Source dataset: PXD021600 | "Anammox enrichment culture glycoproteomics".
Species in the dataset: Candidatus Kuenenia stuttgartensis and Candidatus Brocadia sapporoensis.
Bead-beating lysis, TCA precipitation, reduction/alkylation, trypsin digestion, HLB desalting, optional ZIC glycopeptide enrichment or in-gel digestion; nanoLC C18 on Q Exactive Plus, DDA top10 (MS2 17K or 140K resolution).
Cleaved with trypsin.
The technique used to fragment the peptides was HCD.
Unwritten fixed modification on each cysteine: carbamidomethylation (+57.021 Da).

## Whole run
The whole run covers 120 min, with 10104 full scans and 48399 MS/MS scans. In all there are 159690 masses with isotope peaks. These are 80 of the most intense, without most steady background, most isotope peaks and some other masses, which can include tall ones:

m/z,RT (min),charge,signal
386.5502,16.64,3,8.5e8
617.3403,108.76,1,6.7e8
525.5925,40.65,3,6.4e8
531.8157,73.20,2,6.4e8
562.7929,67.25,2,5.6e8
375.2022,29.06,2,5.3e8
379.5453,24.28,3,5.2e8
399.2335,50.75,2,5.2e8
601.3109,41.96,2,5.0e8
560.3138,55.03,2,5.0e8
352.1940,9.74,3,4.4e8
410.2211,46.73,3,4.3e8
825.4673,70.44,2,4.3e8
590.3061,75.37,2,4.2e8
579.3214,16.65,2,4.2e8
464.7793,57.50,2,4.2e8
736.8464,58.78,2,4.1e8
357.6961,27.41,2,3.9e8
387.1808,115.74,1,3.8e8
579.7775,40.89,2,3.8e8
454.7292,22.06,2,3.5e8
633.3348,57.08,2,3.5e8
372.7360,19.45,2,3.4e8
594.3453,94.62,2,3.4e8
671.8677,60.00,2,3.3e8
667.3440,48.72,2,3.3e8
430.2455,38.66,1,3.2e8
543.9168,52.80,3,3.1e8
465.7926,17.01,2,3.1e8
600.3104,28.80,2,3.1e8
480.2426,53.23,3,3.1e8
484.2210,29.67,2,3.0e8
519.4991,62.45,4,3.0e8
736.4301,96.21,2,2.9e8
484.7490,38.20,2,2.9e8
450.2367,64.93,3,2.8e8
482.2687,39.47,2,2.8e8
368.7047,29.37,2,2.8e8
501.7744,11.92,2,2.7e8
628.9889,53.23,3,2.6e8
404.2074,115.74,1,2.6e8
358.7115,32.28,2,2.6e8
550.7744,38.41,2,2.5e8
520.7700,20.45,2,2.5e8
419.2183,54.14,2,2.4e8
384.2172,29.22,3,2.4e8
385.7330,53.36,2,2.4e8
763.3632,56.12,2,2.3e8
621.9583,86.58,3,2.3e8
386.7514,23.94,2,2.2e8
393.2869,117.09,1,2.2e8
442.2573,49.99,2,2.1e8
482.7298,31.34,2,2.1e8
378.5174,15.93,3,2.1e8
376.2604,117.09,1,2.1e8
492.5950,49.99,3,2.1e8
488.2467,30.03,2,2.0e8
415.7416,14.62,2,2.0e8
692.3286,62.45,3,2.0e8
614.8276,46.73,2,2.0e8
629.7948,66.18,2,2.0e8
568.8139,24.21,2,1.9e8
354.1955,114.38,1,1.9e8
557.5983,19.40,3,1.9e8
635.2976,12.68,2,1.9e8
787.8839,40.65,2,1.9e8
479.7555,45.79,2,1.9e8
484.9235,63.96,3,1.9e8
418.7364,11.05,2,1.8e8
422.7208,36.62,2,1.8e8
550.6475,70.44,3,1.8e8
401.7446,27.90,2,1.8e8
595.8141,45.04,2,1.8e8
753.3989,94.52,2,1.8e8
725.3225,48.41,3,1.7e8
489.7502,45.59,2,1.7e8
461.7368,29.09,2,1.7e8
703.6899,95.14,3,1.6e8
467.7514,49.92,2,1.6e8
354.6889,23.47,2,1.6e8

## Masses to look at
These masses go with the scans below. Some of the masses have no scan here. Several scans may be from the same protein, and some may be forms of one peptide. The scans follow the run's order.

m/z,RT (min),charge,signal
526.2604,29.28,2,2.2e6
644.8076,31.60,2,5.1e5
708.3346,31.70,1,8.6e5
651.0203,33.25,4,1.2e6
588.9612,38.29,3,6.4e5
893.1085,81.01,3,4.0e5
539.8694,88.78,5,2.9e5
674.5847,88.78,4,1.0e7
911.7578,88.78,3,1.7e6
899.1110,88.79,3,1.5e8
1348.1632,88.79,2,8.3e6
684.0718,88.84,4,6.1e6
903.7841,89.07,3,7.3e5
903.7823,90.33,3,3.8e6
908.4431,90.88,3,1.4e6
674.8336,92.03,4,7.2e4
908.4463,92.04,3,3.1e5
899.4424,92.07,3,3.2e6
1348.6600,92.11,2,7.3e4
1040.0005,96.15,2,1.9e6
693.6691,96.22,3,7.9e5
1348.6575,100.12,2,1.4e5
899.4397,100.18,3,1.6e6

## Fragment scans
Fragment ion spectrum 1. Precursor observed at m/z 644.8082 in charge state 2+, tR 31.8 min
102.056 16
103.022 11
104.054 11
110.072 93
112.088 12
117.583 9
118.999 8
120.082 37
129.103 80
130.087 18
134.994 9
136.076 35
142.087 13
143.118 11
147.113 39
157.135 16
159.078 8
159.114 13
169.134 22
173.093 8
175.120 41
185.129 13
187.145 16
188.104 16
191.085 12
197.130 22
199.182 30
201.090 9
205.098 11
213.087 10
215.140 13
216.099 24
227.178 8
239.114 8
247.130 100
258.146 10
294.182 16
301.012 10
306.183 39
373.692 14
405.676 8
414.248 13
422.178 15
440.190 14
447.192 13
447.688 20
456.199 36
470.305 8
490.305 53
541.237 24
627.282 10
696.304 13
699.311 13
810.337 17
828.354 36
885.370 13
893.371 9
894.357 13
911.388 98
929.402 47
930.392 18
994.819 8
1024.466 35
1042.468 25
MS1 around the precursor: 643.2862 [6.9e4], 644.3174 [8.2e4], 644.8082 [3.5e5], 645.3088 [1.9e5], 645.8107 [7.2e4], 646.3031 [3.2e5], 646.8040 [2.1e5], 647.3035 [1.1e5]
Candidates:
1. NTSHTGTETLLD (99%)
Annotated peaks:
ion	m/z
y2	247.130
b2	216.099
b4	440.190
b5	541.237
b7	699.311
b8	828.354
b9	929.402
b4-H2O	422.178
b8-H2O	810.337
b8-H2O(2+)	405.676
b9-H2O	911.388
b9-H2O(2+)	456.199
b10-H2O	1024.466
a2	188.104
internal-TG	159.078
internal-TL-CO	187.145
internal-TL-H2O	197.130
internal-LL-CO	199.182
internal-TL	215.140
internal-LL	227.178
internal-HT	239.114
imm(E)	102.056
imm(H)	110.072

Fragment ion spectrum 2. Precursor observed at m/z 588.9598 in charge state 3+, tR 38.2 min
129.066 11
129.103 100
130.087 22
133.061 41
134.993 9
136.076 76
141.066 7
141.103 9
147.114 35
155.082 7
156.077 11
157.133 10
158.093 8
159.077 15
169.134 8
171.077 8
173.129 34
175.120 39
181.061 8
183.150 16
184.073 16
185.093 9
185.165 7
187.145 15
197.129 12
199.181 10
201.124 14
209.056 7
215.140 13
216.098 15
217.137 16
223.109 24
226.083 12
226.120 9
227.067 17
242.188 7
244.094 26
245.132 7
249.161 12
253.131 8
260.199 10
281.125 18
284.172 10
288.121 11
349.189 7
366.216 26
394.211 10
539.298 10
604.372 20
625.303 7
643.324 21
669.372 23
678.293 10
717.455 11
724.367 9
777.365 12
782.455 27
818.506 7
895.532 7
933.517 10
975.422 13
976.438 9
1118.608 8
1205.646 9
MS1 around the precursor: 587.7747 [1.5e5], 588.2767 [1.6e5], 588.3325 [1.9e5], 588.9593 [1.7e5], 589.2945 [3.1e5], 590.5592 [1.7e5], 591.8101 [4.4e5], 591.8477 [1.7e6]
Candidates:
1. DQNTTSGQDTLTDKLK (99%)
Annotated peaks:
ion	m/z
y1	147.114
y2	260.199
y5	604.372
y6	717.455
y7	818.506
y10	1118.608
y11	1205.646
b2	244.094
y1-H2O	129.103
y1-NH3	130.087
y2-H2O	242.188
b2-H2O	226.083
b2-NH3	227.067
a2	216.098

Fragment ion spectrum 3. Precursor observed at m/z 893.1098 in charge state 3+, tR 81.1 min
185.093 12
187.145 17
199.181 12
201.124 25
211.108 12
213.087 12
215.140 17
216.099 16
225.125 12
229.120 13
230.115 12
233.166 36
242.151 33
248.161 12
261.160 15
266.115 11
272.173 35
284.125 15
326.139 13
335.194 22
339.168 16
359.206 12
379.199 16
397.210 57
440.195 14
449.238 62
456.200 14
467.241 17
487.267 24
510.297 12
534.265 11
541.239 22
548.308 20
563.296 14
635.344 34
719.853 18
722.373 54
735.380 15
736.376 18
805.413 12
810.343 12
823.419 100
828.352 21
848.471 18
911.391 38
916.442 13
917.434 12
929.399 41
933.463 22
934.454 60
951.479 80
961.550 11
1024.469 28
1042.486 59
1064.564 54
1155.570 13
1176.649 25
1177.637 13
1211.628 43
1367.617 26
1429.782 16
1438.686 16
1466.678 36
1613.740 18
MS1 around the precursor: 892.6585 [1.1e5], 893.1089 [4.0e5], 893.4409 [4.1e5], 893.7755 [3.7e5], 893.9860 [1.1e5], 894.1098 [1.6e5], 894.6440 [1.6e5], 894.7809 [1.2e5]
Candidates:
1. NTSHTGTETLLD[-18.0106]DVFIQTSSVNSTK (45%)
2. NTSHTGTETLLDD[-18.0106]VFIQTSSVNSTK (45%)
The site of the modification is ambiguous.
Annotated peaks for the leading candidate:
ion	m/z
y2	248.161
y3	335.194
y4	449.238
y4(2+)	225.125
y5	548.308
y6	635.344
y7	722.373
y8	823.419
y9	951.479
y10	1064.564
y11	1211.628
b2	216.099
b4	440.195
b5	541.239
b8	828.352
b9	929.399
b10	1042.486
b11	1155.570
b13	1367.617
b14	1466.678
b15	1613.740
y8-H2O	805.413
y9-H2O	933.463
y9-NH3	934.454
y9-H2O(2+)	467.241
b8-H2O	810.343
b9-H2O	911.391
b9-H2O(2+)	456.200
b10-H2O	1024.469
a14	1438.686
internal-TL-CO	187.145
internal-LD[-18.0106]	211.108
internal-TL	215.140
internal-QT	230.115
internal-FI-CO	233.166
internal-IQ	242.151
internal-FI	261.160
internal-LD[-18.0106]D	326.139

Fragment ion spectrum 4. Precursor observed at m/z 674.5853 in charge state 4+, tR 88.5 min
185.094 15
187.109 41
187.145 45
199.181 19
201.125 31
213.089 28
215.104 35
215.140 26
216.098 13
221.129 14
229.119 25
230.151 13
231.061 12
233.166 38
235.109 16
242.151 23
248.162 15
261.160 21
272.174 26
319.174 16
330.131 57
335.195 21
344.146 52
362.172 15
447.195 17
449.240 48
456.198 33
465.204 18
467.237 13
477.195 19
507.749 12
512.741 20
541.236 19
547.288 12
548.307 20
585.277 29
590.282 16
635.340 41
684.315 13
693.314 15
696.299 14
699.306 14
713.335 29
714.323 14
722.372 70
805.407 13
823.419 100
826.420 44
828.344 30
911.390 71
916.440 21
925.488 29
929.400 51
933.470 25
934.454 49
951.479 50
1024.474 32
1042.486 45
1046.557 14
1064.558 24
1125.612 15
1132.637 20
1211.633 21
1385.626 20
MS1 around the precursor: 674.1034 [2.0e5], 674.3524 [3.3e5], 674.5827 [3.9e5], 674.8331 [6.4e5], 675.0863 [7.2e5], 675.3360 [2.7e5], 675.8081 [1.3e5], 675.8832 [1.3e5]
Relative to scan 1, the neutral mass is about 1406.71 Da heavier. Shared peaks include scan 1's b2, b5, b7 and b9.
Candidates:
1. NTSHTGTETLLDDVFIQTSSVNSTK (99%)
Annotated peaks:
ion	m/z
y2	248.162
y3	335.195
y4	449.240
y5	548.307
y6	635.340
y7	722.372
y8	823.419
y9	951.479
y10	1064.558
y11	1211.633
b2	216.098
b5	541.236
b7	699.306
b9	929.400
b9(2+)	465.204
b10	1042.486
b13	1385.626
b13(2+)	693.314
y2-H2O	230.151
y8-H2O	805.407
y9-H2O	933.470
y9-NH3	934.454
y9-H2O(2+)	467.237
y10-H2O	1046.557
y17-H2O(2+)	925.488
b9-H2O	911.390
b9-H2O(2+)	456.198
b10-H2O	1024.474
b10-H2O(2+)	512.741
b13-H2O(2+)	684.315
internal-SV	187.109
internal-TL-CO	187.145
internal-LD-CO	201.125
internal-DV	215.104
internal-TL	215.140
internal-LD	229.119
internal-DD	231.061
internal-FI-CO	233.166
internal-IQ	242.151
internal-FI	261.160
internal-DDV	330.131
internal-LDD	344.146
internal-DVF	362.172

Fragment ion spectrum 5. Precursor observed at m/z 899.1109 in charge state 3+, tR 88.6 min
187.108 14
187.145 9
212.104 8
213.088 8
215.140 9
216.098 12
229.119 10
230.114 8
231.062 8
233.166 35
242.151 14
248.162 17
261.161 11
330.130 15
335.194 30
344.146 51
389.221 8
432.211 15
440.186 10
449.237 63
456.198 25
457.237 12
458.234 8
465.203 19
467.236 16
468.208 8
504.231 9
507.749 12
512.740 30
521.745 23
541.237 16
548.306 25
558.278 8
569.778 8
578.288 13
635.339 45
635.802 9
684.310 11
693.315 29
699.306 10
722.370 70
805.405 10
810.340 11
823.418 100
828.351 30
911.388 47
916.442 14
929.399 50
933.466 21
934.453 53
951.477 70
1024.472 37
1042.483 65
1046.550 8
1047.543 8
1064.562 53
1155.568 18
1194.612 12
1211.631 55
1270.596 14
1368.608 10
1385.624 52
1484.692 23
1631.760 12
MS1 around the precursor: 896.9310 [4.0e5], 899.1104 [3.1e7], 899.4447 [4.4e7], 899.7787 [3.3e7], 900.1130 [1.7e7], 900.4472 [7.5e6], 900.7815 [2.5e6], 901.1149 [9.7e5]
Same neutral mass as scan 4, at another charge and at about the same time. Recurring here: that scan's y4, y5, y6, y7, y8, y9, y10 and y11.
Candidates:
1. NTSHTGTETLLDDVFIQTSSVNSTK (99%)
Annotated peaks:
ion	m/z
y2	248.162
y3	335.194
y4	449.237
y5	548.306
y6	635.339
y7	722.370
y8	823.418
y9	951.477
y10	1064.562
y11	1211.631
b2	216.098
b4	440.186
b5	541.237
b7	699.306
b8	828.351
b9	929.399
b9(2+)	465.203
b10	1042.483
b10(2+)	521.745
b11	1155.568
b11(2+)	578.288
b12	1270.596
b12(2+)	635.802
b13	1385.624
b13(2+)	693.315
b14	1484.692
b15	1631.760
y4-NH3	432.211
y8-H2O	805.405
y9-H2O	933.466
y9-NH3	934.453
y9-H2O(2+)	467.236
y10-H2O	1046.550
y10-NH3	1047.543
y11-NH3	1194.612
b8-H2O	810.340
b9-H2O	911.388
b9-H2O(2+)	456.198
b10-H2O	1024.472
b10-H2O(2+)	512.740
b11-NH3(2+)	569.778
b13-NH3	1368.608
b13-H2O(2+)	684.310
internal-SV	187.108
internal-TL-CO	187.145
internal-QT-H2O	212.104
internal-TL	215.140
internal-LD	229.119
internal-QT	230.114
internal-DD	231.062
internal-FI-CO	233.166
internal-IQ	242.151
internal-FI	261.161
internal-DDV	330.130
internal-LDD	344.146
internal-FIQ	389.221

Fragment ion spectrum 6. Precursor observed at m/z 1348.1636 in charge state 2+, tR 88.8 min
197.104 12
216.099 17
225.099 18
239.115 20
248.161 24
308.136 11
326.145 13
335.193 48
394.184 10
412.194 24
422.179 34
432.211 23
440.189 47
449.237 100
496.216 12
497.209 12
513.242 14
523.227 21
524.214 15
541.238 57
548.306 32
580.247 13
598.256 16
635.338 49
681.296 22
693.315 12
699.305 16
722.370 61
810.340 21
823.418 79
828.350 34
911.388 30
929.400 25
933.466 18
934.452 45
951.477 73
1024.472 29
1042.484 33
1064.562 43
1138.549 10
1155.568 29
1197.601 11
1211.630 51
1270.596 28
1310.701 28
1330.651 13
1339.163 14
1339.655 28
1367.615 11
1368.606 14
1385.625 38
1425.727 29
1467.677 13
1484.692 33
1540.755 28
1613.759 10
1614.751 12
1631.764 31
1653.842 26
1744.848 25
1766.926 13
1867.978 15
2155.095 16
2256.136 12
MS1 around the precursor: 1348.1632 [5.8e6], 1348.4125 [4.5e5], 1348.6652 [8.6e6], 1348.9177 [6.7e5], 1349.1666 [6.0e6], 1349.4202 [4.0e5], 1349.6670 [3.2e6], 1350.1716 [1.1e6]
Same neutral mass as scan 4, at another charge and at about the same time. Recurring here: scan 4's y4, y5, y6, y7, y8, y9, y10 and y11.
Candidates:
1. NTSHTGTETLLDDVFIQTSSVNSTK (99%)
Annotated peaks:
ion	m/z
y2	248.161
y3	335.193
y4	449.237
y5	548.306
y6	635.338
y7	722.370
y8	823.418
y9	951.477
y10	1064.562
y11	1211.630
y12	1310.701
y13	1425.727
y14	1540.755
y15	1653.842
y16	1766.926
y17	1867.978
y20	2155.095
y21	2256.136
b2	216.099
b4	440.189
b5	541.238
b6	598.256
b7	699.305
b8	828.350
b9	929.400
b10	1042.484
b11	1155.568
b12	1270.596
b13	1385.625
b13(2+)	693.315
b14	1484.692
b15	1631.764
b16	1744.848
y4-NH3	432.211
y9-H2O	933.466
y9-NH3	934.452
b4-H2O	422.179
b5-H2O	523.227
b5-NH3	524.214
b6-H2O	580.247
b7-H2O	681.296
b8-H2O	810.340
b9-H2O	911.388
b10-H2O	1024.472
b11-NH3	1138.549
b13-H2O	1367.615
b13-NH3	1368.606
b14-NH3	1467.677
b15-H2O	1613.759
a4	412.194
a5	513.242
prec-H2O(2+)	1339.163
prec-NH3(2+)	1339.655
internal-SH-CO	197.104
internal-SH	225.099
internal-HT	239.115
internal-TSH-H2O	308.136
internal-TSH	326.145
b15-H2O iso1	1614.751

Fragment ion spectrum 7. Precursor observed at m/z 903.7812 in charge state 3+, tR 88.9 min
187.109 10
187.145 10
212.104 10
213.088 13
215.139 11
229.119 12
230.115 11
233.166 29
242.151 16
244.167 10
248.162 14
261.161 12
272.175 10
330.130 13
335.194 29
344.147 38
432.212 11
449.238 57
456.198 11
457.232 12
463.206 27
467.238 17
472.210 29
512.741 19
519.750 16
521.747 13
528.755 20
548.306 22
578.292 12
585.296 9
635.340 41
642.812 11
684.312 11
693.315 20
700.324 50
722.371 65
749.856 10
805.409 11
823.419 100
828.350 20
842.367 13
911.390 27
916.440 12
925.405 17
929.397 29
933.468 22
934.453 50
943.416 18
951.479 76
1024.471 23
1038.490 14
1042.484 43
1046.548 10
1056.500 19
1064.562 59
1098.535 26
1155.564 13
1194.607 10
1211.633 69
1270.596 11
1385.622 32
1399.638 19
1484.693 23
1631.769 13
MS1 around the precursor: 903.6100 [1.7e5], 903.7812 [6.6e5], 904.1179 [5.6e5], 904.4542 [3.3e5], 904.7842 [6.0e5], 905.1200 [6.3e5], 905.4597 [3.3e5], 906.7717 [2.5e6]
Candidates:
1. NTSHTGTE[+14.0157]TLLDDVFIQTSSVNSTK (20%)
2. NTSHTGTETLLDD[+14.0157]VFIQTSSVNSTK (15%)
3. NTSHTGTETLLD[+14.0157]DVFIQTSSVNSTK (5%)
4. none of these (60%)
The site of the modification is ambiguous.
Annotated peaks for the leading candidate:
ion	m/z
y2	248.162
y3	335.194
y4	449.238
y5	548.306
y6	635.340
y7	722.371
y8	823.419
y9	951.479
y10	1064.562
y11	1211.633
b8	842.367
b9	943.416
b9(2+)	472.210
b10	1056.500
b10(2+)	528.755
b11(2+)	585.296
b12(2+)	642.812
b13	1399.638
b13(2+)	700.324
b14(2+)	749.856
y4-NH3	432.212
y8-H2O	805.409
y9-H2O	933.468
y9-NH3	934.453
y9-H2O(2+)	467.238
y10-H2O	1046.548
y11-NH3	1194.607
b9-H2O	925.405
b9-H2O(2+)	463.206
b10-H2O	1038.490
b10-H2O(2+)	519.750
internal-SV	187.109
internal-TL-CO	187.145
internal-QT-H2O	212.104
internal-TL	215.139
internal-LD	229.119
internal-QT	230.115
internal-FI-CO	233.166
internal-IQ	242.151
internal-FI	261.161
internal-DDV	330.130
internal-LDD	344.147
internal-LLDD	457.232

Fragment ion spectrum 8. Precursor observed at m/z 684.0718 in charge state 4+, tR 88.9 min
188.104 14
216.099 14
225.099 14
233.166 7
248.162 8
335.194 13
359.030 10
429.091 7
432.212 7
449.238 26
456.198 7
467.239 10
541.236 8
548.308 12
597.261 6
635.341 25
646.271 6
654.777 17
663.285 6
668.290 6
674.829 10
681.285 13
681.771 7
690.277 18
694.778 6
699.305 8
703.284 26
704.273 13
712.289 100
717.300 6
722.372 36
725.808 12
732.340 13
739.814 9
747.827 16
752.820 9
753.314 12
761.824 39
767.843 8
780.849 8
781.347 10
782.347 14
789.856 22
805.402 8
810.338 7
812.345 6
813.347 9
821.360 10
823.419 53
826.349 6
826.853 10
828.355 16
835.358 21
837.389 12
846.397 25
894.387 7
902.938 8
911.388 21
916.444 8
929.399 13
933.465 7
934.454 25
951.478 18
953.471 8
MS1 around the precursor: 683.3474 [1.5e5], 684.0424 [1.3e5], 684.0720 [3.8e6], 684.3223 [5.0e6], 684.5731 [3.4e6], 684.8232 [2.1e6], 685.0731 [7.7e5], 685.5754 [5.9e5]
Relative to scan 6, this peptide measures about 37.95 Da heavier. The peaks in common include that scan's y2, y3, y4, y5, y6, y7, y8 and y9. Shifted by that mass, divided by the ion's charge: that scan's b13(2+) to 712.289.
Candidates:
1. NTSHTGTETLLDDVFIQTSSVNSTK, carrying a calcium ion in place of two protons (+37.947 Da) at an undetermined site (90%)
Annotated peaks:
ion	m/z
y2	248.162
y3	335.194
y4	449.238
y5	548.308
y6	635.341
y7	722.372
y8	823.419
y9	951.478
y13(2+)	732.340
y14(2+)	789.856
y15(2+)	846.397
y16(2+)	902.938
y17(2+)	953.471
b2	216.099
b5	541.236
b7	699.305
b8	828.355
b9	929.399
b13(2+)	712.289
b14(2+)	761.824
b15(2+)	835.358
y4-NH3	432.212
y8-H2O	805.402
y9-H2O	933.465
y9-NH3	934.454
y9-H2O(2+)	467.239
y14-H2O(2+)	780.849
y14-NH3(2+)	781.347
y15-H2O(2+)	837.389
b8-H2O	810.338
b9-H2O	911.388
b9-H2O(2+)	456.198
b13-H2O(2+)	703.284
b14-H2O(2+)	752.820
b14-NH3(2+)	753.314
b15-H2O(2+)	826.349
a2	188.104
internal-SH	225.099
b15-H2O(2+) iso1	826.853

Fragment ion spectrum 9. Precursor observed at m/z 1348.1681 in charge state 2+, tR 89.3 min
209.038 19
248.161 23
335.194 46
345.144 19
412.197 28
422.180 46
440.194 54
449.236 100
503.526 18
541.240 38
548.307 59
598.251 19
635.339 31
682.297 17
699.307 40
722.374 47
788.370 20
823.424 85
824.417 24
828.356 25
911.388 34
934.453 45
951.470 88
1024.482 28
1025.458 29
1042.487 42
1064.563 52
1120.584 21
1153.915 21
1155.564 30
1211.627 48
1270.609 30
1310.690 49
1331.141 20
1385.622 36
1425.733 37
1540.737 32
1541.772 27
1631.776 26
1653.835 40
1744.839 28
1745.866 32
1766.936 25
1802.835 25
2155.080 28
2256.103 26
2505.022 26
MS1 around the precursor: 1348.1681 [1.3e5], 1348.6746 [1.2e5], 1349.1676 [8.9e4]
The same precursor as scan 6 and at about the same time. Shared peaks include scan 6's y11, y12, y13, y14, y15, y16, y20 and y21.
Candidates:
1. NTSHTGTETLLDDVFIQTSSVNSTK (99%)
Annotated peaks:
ion	m/z
y2	248.161
y3	335.194
y4	449.236
y5	548.307
y6	635.339
y7	722.374
y8	823.424
y9	951.470
y10	1064.563
y11	1211.627
y12	1310.690
y13	1425.733
y14	1540.737
y15	1653.835
y16	1766.936
y20	2155.080
y21	2256.103
b4	440.194
b5	541.240
b6	598.251
b7	699.307
b8	828.356
b10	1042.487
b11	1155.564
b12	1270.609
b13	1385.622
b15	1631.776
b16	1744.839
y9-NH3	934.453
b4-H2O	422.180
b9-H2O	911.388
b10-H2O	1024.482
b10-NH3	1025.458
a4	412.197

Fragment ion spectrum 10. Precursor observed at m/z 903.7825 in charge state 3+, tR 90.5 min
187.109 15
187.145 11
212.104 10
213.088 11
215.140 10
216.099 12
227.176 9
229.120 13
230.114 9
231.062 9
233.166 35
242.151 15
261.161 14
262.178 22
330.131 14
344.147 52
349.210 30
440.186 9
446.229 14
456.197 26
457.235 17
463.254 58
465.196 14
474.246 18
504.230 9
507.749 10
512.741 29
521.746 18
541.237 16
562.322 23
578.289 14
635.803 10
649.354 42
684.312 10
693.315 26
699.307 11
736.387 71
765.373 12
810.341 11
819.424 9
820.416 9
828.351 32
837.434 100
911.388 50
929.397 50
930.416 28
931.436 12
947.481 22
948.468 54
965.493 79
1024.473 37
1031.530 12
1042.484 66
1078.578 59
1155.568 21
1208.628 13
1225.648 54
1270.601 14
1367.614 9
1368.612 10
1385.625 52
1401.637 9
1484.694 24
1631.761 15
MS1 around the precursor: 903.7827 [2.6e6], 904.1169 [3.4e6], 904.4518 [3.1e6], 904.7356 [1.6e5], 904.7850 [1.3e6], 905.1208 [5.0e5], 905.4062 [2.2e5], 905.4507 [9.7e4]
Candidates: no peptide assigned

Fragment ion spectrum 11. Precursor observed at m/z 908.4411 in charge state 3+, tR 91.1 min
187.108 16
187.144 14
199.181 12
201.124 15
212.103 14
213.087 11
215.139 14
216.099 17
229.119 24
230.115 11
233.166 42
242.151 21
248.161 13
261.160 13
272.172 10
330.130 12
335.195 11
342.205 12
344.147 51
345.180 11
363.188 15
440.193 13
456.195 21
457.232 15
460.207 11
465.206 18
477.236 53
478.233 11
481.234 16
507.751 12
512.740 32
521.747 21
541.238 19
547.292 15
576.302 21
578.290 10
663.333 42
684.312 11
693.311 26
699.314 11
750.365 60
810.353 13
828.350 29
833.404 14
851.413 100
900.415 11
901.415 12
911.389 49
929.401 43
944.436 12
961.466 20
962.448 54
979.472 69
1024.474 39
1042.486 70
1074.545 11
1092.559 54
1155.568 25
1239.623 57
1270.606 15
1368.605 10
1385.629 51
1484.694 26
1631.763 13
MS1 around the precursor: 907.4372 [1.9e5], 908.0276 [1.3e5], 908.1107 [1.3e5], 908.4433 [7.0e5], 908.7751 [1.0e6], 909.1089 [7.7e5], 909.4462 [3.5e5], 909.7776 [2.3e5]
Against scan 9, the neutral mass is about 27.98 Da heavier. The peaks in common include that scan's b7, b8, b10, b11, b12, b13, b15 and y2. Shifted by that mass: that scan's y5 to 576.302, y6 to 663.333, y7 to 750.365, y8 to 851.413, y9 to 979.472.
Candidates:
1. NTSHTGTETLLDDVFIQTSSVNS[+27.9949]TK (85%)
2. none of these (15%)
Annotated peaks:
ion	m/z
y2	248.161
y3	363.188
y4	477.236
y5	576.302
y6	663.333
y7	750.365
y8	851.413
y9	979.472
y10	1092.559
y11	1239.623
b2	216.099
b4	440.193
b5	541.238
b7	699.314
b8	828.350
b9	929.401
b9(2+)	465.206
b10	1042.486
b10(2+)	521.747
b11	1155.568
b11(2+)	578.290
b12	1270.606
b13	1385.629
b13(2+)	693.311
b14	1484.694
b15	1631.763
y3-H2O	345.180
y4-NH3	460.207
y4-H2O(2+)	230.115
y8-H2O	833.404
y9-H2O	961.466
y9-NH3	962.448
y9-H2O(2+)	481.234
y10-H2O	1074.545
b8-H2O	810.353
b9-H2O	911.389
b9-H2O(2+)	456.195
b10-H2O	1024.474
b10-H2O(2+)	512.740
b13-NH3	1368.605
b13-H2O(2+)	684.312
internal-SV	187.108
internal-TL-CO	187.144
internal-LD-CO	201.124
internal-TL	215.139
internal-LD	229.119
internal-FI-CO	233.166
internal-IQ	242.151
internal-FI	261.160
internal-DDV	330.130
internal-LLD	342.205
internal-LDD	344.147
internal-LLDD	457.232

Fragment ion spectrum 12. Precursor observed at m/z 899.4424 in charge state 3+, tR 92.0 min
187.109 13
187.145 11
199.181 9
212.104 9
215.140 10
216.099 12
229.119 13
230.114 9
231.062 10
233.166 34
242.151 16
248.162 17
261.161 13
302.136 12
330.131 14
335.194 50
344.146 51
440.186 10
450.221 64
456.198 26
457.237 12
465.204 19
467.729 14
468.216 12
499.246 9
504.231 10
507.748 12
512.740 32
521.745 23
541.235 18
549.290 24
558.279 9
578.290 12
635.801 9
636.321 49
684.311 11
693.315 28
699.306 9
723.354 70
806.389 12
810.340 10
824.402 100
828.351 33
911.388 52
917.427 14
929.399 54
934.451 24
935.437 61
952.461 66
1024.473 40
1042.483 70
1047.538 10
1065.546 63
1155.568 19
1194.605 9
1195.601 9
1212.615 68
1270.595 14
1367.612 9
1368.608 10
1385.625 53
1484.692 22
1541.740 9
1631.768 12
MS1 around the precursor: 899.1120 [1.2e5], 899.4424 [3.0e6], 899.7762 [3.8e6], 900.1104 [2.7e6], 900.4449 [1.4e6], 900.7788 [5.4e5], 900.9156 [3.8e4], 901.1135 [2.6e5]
Relative to scan 9, the neutral mass is about 0.98 Da heavier. Shared peaks include that scan's b8, b10, b11, b12, b13, b15, y2 and y3. Moved by the same mass: scan 9's y4 to 450.221, y5 to 549.290, y6 to 636.321, y7 to 723.354, y8 to 824.402.
Candidates:
1. NTSHTGTETLLDDVFIQTSSVN[+0.9840]STK (99%)
Annotated peaks:
ion	m/z
y2	248.162
y3	335.194
y4	450.221
y5	549.290
y6	636.321
y7	723.354
y8	824.402
y9	952.461
y10	1065.546
y11	1212.615
y14	1541.740
b2	216.099
b4	440.186
b5	541.235
b7	699.306
b8	828.351
b9	929.399
b9(2+)	465.204
b10	1042.483
b10(2+)	521.745
b11	1155.568
b11(2+)	578.290
b12	1270.595
b12(2+)	635.801
b13	1385.625
b13(2+)	693.315
b14	1484.692
b15	1631.768
y8-H2O	806.389
y9-H2O	934.451
y9-NH3	935.437
y9-H2O(2+)	467.729
y9-NH3(2+)	468.216
y10-H2O	1047.538
y11-H2O	1194.605
b8-H2O	810.340
b9-H2O	911.388
b9-H2O(2+)	456.198
b10-H2O	1024.473
b10-H2O(2+)	512.740
b13-H2O	1367.612
b13-NH3	1368.608
b13-H2O(2+)	684.311
internal-SV	187.109
internal-TL-CO	187.145
internal-QT-H2O	212.104
internal-TL	215.140
internal-LD	229.119
internal-QT	230.114
internal-DD	231.062
internal-FI-CO	233.166
internal-IQ	242.151
internal-FI	261.161
internal-SVN[+0.9840]	302.136
internal-DDV	330.131
internal-LDD	344.146
y11-H2O iso1	1195.601

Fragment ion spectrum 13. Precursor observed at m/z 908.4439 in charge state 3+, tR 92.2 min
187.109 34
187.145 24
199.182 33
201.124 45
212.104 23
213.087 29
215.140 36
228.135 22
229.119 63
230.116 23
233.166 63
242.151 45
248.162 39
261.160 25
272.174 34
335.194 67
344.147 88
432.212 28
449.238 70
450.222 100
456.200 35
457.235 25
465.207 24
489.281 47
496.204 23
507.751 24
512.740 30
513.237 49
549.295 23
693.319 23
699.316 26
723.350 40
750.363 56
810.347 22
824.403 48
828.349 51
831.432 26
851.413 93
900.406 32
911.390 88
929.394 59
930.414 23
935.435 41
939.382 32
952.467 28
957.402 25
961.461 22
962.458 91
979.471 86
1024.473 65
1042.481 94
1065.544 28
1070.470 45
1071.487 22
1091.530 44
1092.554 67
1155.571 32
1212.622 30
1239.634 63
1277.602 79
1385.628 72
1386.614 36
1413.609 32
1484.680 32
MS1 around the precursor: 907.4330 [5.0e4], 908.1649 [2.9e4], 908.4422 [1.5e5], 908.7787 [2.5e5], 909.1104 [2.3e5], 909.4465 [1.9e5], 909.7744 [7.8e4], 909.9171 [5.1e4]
Candidates:
1. NTSHTGTETLLDDVFIQTS[+27.9949]SVNSTK (45%)
2. NTSHTGTETLLDDVFIQTSS[+27.9949]VNSTK (45%)
The site of the modification is ambiguous.
Annotated peaks for the leading candidate:
ion	m/z
y2	248.162
y3	335.194
y4	449.238
y7	750.363
y8	851.413
y9	979.471
y10	1092.554
y11	1239.634
b7	699.316
b8	828.349
b9	929.394
b9(2+)	465.207
b10	1042.481
b11	1155.571
b13	1385.628
b13(2+)	693.319
b14	1484.680
y4-NH3	432.212
y9-H2O	961.461
y9-NH3	962.458
b8-H2O	810.347
b9-H2O	911.390
b9-H2O(2+)	456.200
b10-H2O	1024.473
b10-H2O(2+)	512.740
b10-NH3(2+)	513.237
internal-SV	187.109
internal-TL-CO	187.145
internal-LD-CO	201.124
internal-QT-H2O	212.104
internal-TL	215.140
internal-LD	229.119
internal-QT	230.116
internal-FI-CO	233.166
internal-IQ	242.151
internal-FI	261.160
internal-LDD	344.147

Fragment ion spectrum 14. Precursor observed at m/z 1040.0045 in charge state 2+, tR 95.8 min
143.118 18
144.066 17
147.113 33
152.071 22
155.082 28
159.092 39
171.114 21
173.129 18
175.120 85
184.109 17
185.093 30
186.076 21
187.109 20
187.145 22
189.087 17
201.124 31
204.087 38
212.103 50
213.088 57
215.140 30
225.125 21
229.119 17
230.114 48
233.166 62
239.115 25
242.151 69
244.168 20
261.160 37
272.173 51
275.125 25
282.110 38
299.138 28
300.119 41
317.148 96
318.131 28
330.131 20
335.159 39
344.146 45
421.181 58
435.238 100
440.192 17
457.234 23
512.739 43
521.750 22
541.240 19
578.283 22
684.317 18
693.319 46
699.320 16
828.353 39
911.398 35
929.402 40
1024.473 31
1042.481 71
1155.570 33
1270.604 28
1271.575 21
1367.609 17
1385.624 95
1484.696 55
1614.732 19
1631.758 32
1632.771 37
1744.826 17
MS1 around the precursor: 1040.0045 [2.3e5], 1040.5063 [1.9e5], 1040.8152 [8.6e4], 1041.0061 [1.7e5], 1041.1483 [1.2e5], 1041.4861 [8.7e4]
Relative to scan 5, this peptide measures about 616.32 Da lighter. Shared peaks include that scan's b10(2+), b11, b11(2+), b12, b13, b13(2+), b14 and b15. Shifted by that mass: scan 5's y9 to 335.159 (y3 here).
Candidates:
1. NTSHTGTETLLDDVFIQTS (99%)
Annotated peaks:
ion	m/z
y3	335.159
b4	440.192
b5	541.240
b8	828.353
b9	929.402
b10	1042.481
b10(2+)	521.750
b11	1155.570
b11(2+)	578.283
b12	1270.604
b13	1385.624
b13(2+)	693.319
b14	1484.696
b15	1631.758
y2-H2O	189.087
y3-H2O	317.148
y3-NH3	318.131
b9-H2O	911.398
b10-H2O	1024.473
b10-H2O(2+)	512.739
b13-H2O	1367.609
b13-H2O(2+)	684.317
b15-NH3	1614.732
internal-DDV	330.131
internal-LDD	344.146
internal-LLDD	457.234
b15 iso1	1632.771

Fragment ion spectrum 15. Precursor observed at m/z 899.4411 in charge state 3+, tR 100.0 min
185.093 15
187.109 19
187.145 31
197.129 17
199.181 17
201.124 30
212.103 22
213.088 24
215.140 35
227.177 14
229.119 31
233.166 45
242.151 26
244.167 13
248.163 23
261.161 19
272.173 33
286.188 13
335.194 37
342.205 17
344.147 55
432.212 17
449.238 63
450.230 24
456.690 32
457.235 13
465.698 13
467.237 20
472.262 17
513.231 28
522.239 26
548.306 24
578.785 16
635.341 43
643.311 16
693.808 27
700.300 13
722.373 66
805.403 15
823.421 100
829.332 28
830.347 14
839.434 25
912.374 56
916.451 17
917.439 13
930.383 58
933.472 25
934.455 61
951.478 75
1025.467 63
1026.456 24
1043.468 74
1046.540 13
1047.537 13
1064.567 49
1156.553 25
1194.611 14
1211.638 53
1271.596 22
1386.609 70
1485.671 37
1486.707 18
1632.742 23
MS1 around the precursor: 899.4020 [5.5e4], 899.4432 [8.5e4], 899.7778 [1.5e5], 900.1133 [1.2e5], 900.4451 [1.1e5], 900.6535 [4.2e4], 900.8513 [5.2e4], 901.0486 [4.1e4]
Against scan 9, the neutral mass is about 0.98 Da heavier. Recurring here: scan 9's y4, y5, y6, y7, y8, y9, y10 and y11. Moved by the same mass: that scan's b7 to 700.300, b8 to 829.332, b10 to 1043.468, b11 to 1156.553, b12 to 1271.596.
Candidates:
1. N[+0.9840]TSHTGTETLLDDVFIQTSSVNSTK (90%)
Annotated peaks:
ion	m/z
y2	248.163
y3	335.194
y4	449.238
y5	548.306
y6	635.341
y7	722.373
y8	823.421
y9	951.478
y10	1064.567
y11	1211.638
b7	700.300
b8	829.332
b9	930.383
b9(2+)	465.698
b10	1043.468
b10(2+)	522.239
b11	1156.553
b11(2+)	578.785
b12	1271.596
b13	1386.609
b13(2+)	693.808
b14	1485.671
b15	1632.742
y4-NH3	432.212
y8-H2O	805.403
y9-H2O	933.472
y9-NH3	934.455
y9-H2O(2+)	467.237
y10-H2O	1046.540
y10-NH3	1047.537
y11-NH3	1194.611
b9-H2O	912.374
b9-H2O(2+)	456.690
b10-H2O	1025.467
b10-NH3	1026.456
b10-H2O(2+)	513.231
internal-SV	187.109
internal-TL-CO	187.145
internal-TL-H2O	197.129
internal-LL-CO	199.181
internal-LD-CO	201.124
internal-TL	215.140
internal-LL	227.177
internal-LD	229.119
internal-FI-CO	233.166
internal-IQ	242.151
internal-FI	261.161
internal-LLD	342.205
internal-LDD	344.147
internal-LLDD	457.235

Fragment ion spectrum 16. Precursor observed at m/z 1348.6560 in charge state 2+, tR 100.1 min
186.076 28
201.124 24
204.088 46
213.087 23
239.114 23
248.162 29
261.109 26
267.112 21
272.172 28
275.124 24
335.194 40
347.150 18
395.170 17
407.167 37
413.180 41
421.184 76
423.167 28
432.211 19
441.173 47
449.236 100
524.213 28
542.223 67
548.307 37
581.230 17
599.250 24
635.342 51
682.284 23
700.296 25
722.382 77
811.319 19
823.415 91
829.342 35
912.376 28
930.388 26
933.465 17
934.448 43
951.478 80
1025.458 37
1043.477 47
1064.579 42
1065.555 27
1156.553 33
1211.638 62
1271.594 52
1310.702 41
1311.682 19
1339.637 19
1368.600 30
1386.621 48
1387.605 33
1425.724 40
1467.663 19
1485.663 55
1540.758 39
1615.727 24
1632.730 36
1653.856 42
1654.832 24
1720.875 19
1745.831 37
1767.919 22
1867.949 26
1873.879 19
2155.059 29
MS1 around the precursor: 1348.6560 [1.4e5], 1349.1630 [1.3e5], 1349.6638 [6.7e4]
Same neutral mass as scan 15, in a different charge state and at about the same time. The peaks in common include scan 15's y4, y5, y6, y7, y8, y9, y10 and y11.
Candidates:
1. N[+0.9840]TSHTGTETLLDDVFIQTSSVNSTK (99%)
Annotated peaks:
ion	m/z
y2	248.162
y3	335.194
y4	449.236
y5	548.307
y6	635.342
y7	722.382
y8	823.415
y9	951.478
y10	1064.579
y11	1211.638
y12	1310.702
y13	1425.724
y14	1540.758
y15	1653.856
y17	1867.949
y20	2155.059
b4	441.173
b5	542.223
b6	599.250
b7	700.296
b8	829.342
b9	930.388
b10	1043.477
b11	1156.553
b12	1271.594
b13	1386.621
b14	1485.663
b15	1632.730
b16	1745.831
b17	1873.879
y4-NH3	432.211
y9-H2O	933.465
y9-NH3	934.448
b4-H2O	423.167
b5-H2O	524.213
b6-H2O	581.230
b7-H2O	682.284
b8-H2O	811.319
b9-H2O	912.376
b10-H2O	1025.458
b13-H2O	1368.600
b14-H2O	1467.663
b15-NH3	1615.727
a4	413.180
prec-H2O(2+)	1339.637
internal-HT	239.114

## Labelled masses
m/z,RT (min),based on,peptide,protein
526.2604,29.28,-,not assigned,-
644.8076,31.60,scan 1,NTSHTGTETLLD,S-layer protein (A0A2C9CDZ7)
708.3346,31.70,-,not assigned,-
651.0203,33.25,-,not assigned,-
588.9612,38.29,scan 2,DQNTTSGQDTLTDKLK,S-layer protein (A0A2C9CDZ7)
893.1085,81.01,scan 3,NTSHTGTETLLD[-18.0106]DVFIQTSSVNSTK (site uncertain),S-layer protein (A0A2C9CDZ7)
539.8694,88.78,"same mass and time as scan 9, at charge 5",NTSHTGTETLLDDVFIQTSSVNSTK,S-layer protein (A0A2C9CDZ7)
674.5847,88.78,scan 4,NTSHTGTETLLDDVFIQTSSVNSTK,S-layer protein (A0A2C9CDZ7)
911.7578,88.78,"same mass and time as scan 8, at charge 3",NTSHTGTETLLDDVFIQTSSVNSTK with a calcium ion in place of two protons (+37.947 Da); the site is not settled,S-layer protein (A0A2C9CDZ7)
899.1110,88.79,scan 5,NTSHTGTETLLDDVFIQTSSVNSTK,S-layer protein (A0A2C9CDZ7)
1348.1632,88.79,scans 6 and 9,NTSHTGTETLLDDVFIQTSSVNSTK,S-layer protein (A0A2C9CDZ7)
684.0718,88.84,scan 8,NTSHTGTETLLDDVFIQTSSVNSTK + a calcium ion in place of two protons (+37.947 Da) (site open),S-layer protein (A0A2C9CDZ7)
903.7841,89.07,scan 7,NTSHTGTE[+14.0157]TLLDDVFIQTSSVNSTK (only a guess),"S-layer protein (A0A2C9CDZ7), if the peptide is right"
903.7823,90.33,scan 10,not assigned,-
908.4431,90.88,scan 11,NTSHTGTETLLDDVFIQTSSVNS[+27.9949]TK,S-layer protein (A0A2C9CDZ7)
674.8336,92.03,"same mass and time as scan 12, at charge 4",NTSHTGTETLLDDVFIQTSSVN[+0.9840]STK,S-layer protein (A0A2C9CDZ7)
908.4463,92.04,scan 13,NTSHTGTETLLDDVFIQTS[+27.9949]SVNSTK (site uncertain),S-layer protein (A0A2C9CDZ7)
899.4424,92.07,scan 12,NTSHTGTETLLDDVFIQTSSVN[+0.9840]STK,S-layer protein (A0A2C9CDZ7)
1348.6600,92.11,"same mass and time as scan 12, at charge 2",NTSHTGTETLLDDVFIQTSSVN[+0.9840]STK,S-layer protein (A0A2C9CDZ7)
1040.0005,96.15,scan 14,NTSHTGTETLLDDVFIQTS,S-layer protein (A0A2C9CDZ7)
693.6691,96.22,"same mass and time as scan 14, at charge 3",NTSHTGTETLLDDVFIQTS,S-layer protein (A0A2C9CDZ7)
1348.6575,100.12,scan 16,N[+0.9840]TSHTGTETLLDDVFIQTSSVNSTK,S-layer protein (A0A2C9CDZ7)
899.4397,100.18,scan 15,N[+0.9840]TSHTGTETLLDDVFIQTSSVNSTK,S-layer protein (A0A2C9CDZ7)

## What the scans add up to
- Scans 1, 2, 3, 4, 5, 6, 8, 9, 11, 12, 13, 14, 15 and 16: 4 peptides of S-layer protein (KSMBR1_1301, A0A2C9CDZ7, Kuenenia stuttgartiensis). These scans cover residues 1067-1082 and 1186-1210 of its 1591 residues. Scan 7 may belong here too.